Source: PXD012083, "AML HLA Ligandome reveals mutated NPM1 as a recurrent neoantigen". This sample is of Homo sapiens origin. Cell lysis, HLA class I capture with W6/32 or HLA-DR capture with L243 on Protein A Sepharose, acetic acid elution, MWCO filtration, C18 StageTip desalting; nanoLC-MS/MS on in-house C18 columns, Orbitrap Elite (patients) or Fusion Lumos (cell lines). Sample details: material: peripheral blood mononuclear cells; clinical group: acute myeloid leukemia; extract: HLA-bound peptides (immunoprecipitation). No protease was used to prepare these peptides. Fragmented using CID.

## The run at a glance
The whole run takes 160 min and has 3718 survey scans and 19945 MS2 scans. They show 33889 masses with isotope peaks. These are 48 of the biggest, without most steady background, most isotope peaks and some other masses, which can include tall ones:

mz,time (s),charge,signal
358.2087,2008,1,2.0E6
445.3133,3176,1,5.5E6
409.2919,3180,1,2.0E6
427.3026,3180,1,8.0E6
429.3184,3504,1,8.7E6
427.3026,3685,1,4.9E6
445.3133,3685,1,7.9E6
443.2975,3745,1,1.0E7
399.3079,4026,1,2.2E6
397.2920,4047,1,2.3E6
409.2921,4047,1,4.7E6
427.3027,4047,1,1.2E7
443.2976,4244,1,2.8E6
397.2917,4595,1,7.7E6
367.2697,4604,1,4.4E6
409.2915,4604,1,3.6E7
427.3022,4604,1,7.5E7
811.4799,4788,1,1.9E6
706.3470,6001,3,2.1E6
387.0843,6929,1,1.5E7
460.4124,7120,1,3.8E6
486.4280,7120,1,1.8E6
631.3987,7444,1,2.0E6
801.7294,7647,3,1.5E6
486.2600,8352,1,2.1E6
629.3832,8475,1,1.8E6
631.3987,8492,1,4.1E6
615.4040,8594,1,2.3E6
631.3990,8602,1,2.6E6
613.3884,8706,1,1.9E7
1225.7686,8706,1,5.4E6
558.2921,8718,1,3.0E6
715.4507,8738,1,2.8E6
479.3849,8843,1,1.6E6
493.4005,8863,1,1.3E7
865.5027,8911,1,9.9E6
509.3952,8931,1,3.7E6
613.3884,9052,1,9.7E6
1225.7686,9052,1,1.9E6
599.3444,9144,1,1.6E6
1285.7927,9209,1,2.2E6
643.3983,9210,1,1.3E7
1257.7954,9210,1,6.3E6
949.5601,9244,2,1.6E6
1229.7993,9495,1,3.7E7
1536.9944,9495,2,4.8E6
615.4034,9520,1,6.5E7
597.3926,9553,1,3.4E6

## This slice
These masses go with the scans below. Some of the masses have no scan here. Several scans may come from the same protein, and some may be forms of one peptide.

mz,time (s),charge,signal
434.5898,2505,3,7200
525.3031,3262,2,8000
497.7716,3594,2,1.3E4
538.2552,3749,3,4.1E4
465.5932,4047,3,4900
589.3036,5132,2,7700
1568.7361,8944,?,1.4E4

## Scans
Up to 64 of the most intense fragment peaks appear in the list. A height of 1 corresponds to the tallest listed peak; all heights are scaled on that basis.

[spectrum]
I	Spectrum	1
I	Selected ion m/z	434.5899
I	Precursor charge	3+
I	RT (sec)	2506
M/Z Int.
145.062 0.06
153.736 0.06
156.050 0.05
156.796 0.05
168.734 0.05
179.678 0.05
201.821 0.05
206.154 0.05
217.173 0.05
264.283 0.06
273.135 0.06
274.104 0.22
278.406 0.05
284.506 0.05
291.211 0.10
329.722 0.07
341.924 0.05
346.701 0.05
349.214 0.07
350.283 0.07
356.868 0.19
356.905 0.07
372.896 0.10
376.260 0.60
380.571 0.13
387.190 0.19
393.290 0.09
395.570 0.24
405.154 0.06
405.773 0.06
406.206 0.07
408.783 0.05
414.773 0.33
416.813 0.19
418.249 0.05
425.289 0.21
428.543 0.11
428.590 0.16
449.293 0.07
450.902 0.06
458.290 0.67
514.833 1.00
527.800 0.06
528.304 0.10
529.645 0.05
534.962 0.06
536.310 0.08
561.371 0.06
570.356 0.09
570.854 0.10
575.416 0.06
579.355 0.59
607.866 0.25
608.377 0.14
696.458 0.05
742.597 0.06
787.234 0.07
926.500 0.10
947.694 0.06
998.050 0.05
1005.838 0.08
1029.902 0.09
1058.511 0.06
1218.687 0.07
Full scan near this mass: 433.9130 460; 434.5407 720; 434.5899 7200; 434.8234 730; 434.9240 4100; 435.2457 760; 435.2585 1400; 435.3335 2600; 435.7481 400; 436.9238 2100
Assignment: SGELSGIRAGVKK
Posterior probability: 0.99
Peak labels: 145.062: b2; 274.104: b3; 329.722: y6²⁺; 387.190: b4; 414.773: y8²⁺; 428.590: p-H2O³⁺; 458.290: y9²⁺; 514.833: y10²⁺; 570.356: y11-H2O²⁺; 570.854: y11-H2O²⁺ iso1; 579.355: y11²⁺; 607.866: y12²⁺

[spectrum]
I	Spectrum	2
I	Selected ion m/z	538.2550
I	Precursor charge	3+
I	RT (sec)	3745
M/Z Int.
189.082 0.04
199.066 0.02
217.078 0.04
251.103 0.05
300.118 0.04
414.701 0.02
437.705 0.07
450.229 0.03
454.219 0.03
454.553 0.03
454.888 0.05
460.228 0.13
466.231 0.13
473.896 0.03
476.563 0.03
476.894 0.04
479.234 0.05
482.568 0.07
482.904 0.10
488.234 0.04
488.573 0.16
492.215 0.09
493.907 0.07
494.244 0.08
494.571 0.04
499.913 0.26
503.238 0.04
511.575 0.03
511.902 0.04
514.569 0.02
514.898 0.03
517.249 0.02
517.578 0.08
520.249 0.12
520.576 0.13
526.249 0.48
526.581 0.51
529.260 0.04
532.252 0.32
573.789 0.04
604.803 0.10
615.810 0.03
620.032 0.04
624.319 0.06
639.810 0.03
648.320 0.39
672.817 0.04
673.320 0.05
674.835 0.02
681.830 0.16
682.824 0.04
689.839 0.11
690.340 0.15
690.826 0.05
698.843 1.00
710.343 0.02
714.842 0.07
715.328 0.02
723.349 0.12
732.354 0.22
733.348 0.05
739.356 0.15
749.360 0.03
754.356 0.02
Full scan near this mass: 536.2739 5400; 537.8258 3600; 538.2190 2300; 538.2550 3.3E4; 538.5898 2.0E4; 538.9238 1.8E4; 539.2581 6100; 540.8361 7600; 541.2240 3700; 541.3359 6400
Assignment: DTTSKFGHGRFQTM
Posterior probability: 0.99
Peak labels: 217.078: b2; 251.103: y2; 300.118: b3-H2O; 437.705: b8²⁺; 466.231: y12³⁺; 499.913: y13³⁺; 532.252: p-H2O³⁺; 604.803: y10²⁺; 639.810: y11-NH3²⁺; 648.320: y11²⁺; 672.817: b12-H2O²⁺; 673.320: b12-NH3²⁺; 681.830: b12²⁺; 689.839: y12-H2O²⁺; 690.340: y12-H2O²⁺ iso1; 698.843: y12²⁺; 723.349: b13-H2O²⁺; 732.354: b13²⁺; 739.356: y6; 749.360: y13²⁺

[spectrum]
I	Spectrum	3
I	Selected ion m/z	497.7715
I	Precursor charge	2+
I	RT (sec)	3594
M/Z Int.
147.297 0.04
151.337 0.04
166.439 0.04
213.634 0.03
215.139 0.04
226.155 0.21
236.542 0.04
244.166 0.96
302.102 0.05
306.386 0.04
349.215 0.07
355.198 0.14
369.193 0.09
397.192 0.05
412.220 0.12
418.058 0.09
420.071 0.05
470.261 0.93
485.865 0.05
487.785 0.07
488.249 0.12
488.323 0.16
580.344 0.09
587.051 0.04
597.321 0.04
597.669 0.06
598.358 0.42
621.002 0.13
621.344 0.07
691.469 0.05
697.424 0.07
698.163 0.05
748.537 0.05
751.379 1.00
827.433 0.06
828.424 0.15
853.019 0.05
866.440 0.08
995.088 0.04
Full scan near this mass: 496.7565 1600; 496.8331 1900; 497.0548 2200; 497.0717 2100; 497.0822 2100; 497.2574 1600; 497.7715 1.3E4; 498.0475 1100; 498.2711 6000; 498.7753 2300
Assignment: [-17.0265]-QWVKPEPK
Posterior probability: 0.98
Peak labels: 226.155: y2-H2O; 244.166: y2; 349.215: y6²⁺; 355.198: y3-H2O; 369.193: a3; 397.192: b3; 470.261: y4; 580.344: y5-H2O; 598.358: y5; 697.424: y6; 751.379: b6

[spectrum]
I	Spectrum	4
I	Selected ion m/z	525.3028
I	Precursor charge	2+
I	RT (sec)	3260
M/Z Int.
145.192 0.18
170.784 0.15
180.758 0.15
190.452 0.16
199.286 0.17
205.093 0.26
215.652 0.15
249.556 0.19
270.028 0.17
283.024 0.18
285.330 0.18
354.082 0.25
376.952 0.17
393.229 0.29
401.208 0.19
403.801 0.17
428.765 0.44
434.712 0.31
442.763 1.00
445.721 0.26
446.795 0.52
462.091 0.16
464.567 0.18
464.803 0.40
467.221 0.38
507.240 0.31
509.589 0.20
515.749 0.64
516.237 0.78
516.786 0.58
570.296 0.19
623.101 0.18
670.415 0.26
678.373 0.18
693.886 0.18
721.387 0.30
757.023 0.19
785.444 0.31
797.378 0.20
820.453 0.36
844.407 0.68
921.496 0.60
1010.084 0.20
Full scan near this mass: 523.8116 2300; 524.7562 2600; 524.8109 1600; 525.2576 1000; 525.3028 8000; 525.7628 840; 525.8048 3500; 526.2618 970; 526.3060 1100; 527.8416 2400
Assignment: KTVVNKDVF
Posterior probability: 0.99
Peak labels: 393.229: b7²⁺; 442.763: b8²⁺; 516.786: p-NH3²⁺; 670.415: b6; 721.387: y6; 785.444: b7; 820.453: y7; 921.496: y8

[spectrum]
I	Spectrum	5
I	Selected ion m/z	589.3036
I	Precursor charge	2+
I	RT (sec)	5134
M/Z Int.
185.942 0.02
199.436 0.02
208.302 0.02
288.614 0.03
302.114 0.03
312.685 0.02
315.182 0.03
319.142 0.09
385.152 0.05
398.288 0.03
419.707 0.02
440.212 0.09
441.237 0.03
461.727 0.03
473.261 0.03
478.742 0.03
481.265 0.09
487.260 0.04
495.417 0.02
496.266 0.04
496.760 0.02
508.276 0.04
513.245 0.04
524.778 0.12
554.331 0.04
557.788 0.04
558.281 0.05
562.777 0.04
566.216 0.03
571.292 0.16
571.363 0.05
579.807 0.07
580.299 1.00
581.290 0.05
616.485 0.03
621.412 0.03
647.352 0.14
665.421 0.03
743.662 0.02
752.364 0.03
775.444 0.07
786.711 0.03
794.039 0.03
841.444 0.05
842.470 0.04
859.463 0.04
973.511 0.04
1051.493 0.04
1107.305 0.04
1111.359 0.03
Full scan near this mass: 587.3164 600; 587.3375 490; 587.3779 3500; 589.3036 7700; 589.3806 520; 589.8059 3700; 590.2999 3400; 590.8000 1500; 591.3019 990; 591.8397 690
Assignment: ESWKTKVNW
Posterior probability: 0.99
Peak labels: 302.114: y2-NH3; 315.182: WK internal; 319.142: y2; 385.152: b3-H2O; 478.742: b8-NH3²⁺; 481.265: y7²⁺; 487.260: b8²⁺; 513.245: b4-H2O; 524.778: y8²⁺; 580.299: p-H2O²⁺; 647.352: y5; 775.444: y6; 841.444: b7-H2O; 859.463: b7; 973.511: b8

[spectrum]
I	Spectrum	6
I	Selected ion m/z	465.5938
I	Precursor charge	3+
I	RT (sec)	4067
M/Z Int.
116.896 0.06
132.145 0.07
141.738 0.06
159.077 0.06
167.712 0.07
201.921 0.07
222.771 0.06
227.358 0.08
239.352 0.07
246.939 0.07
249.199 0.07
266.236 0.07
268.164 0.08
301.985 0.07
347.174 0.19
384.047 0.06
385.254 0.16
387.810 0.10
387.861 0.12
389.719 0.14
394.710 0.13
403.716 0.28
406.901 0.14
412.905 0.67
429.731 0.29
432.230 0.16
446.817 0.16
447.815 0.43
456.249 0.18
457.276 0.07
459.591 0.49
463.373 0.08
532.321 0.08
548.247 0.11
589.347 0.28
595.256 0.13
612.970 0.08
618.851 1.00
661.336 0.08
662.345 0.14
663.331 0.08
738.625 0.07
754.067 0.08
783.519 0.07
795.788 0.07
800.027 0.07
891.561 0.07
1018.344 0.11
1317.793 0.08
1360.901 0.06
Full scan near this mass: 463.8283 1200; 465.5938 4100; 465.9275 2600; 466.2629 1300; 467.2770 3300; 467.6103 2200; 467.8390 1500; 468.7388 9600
Assignment: SAPRHGSLGFLPR
Posterior probability: 0.90
Peak labels: 159.077: b2; 347.174: b7²⁺; 385.254: y3; 394.710: b8-H2O²⁺; 403.716: b8²⁺; 412.905: y11³⁺; 432.230: b9²⁺; 459.591: p-H2O³⁺; 532.321: y4; 589.347: y5; 618.851: y11²⁺

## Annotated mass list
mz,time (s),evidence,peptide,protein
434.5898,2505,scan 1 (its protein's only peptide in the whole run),SGELSGIRAGVKK,UTP3 (rests on one peptide)
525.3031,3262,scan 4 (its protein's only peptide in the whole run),KTVVNKDVF,RPL27 (rests on one peptide)
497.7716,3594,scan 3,[-17.0265]-QWVKPEPK,BRIX1
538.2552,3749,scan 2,DTTSKFGHGRFQTM,RPL3
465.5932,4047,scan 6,SAPRHGSLGFLPR,RPL3
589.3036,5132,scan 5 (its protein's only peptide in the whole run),ESWKTKVNW,PIK3CD (rests on one peptide)
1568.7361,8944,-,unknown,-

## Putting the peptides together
- Scans 2 and 6: 2 peptides of Large ribosomal subunit protein uL3 (RPL3, P39023). These scans cover residues 7-19 and 369-382 of its 403 residues.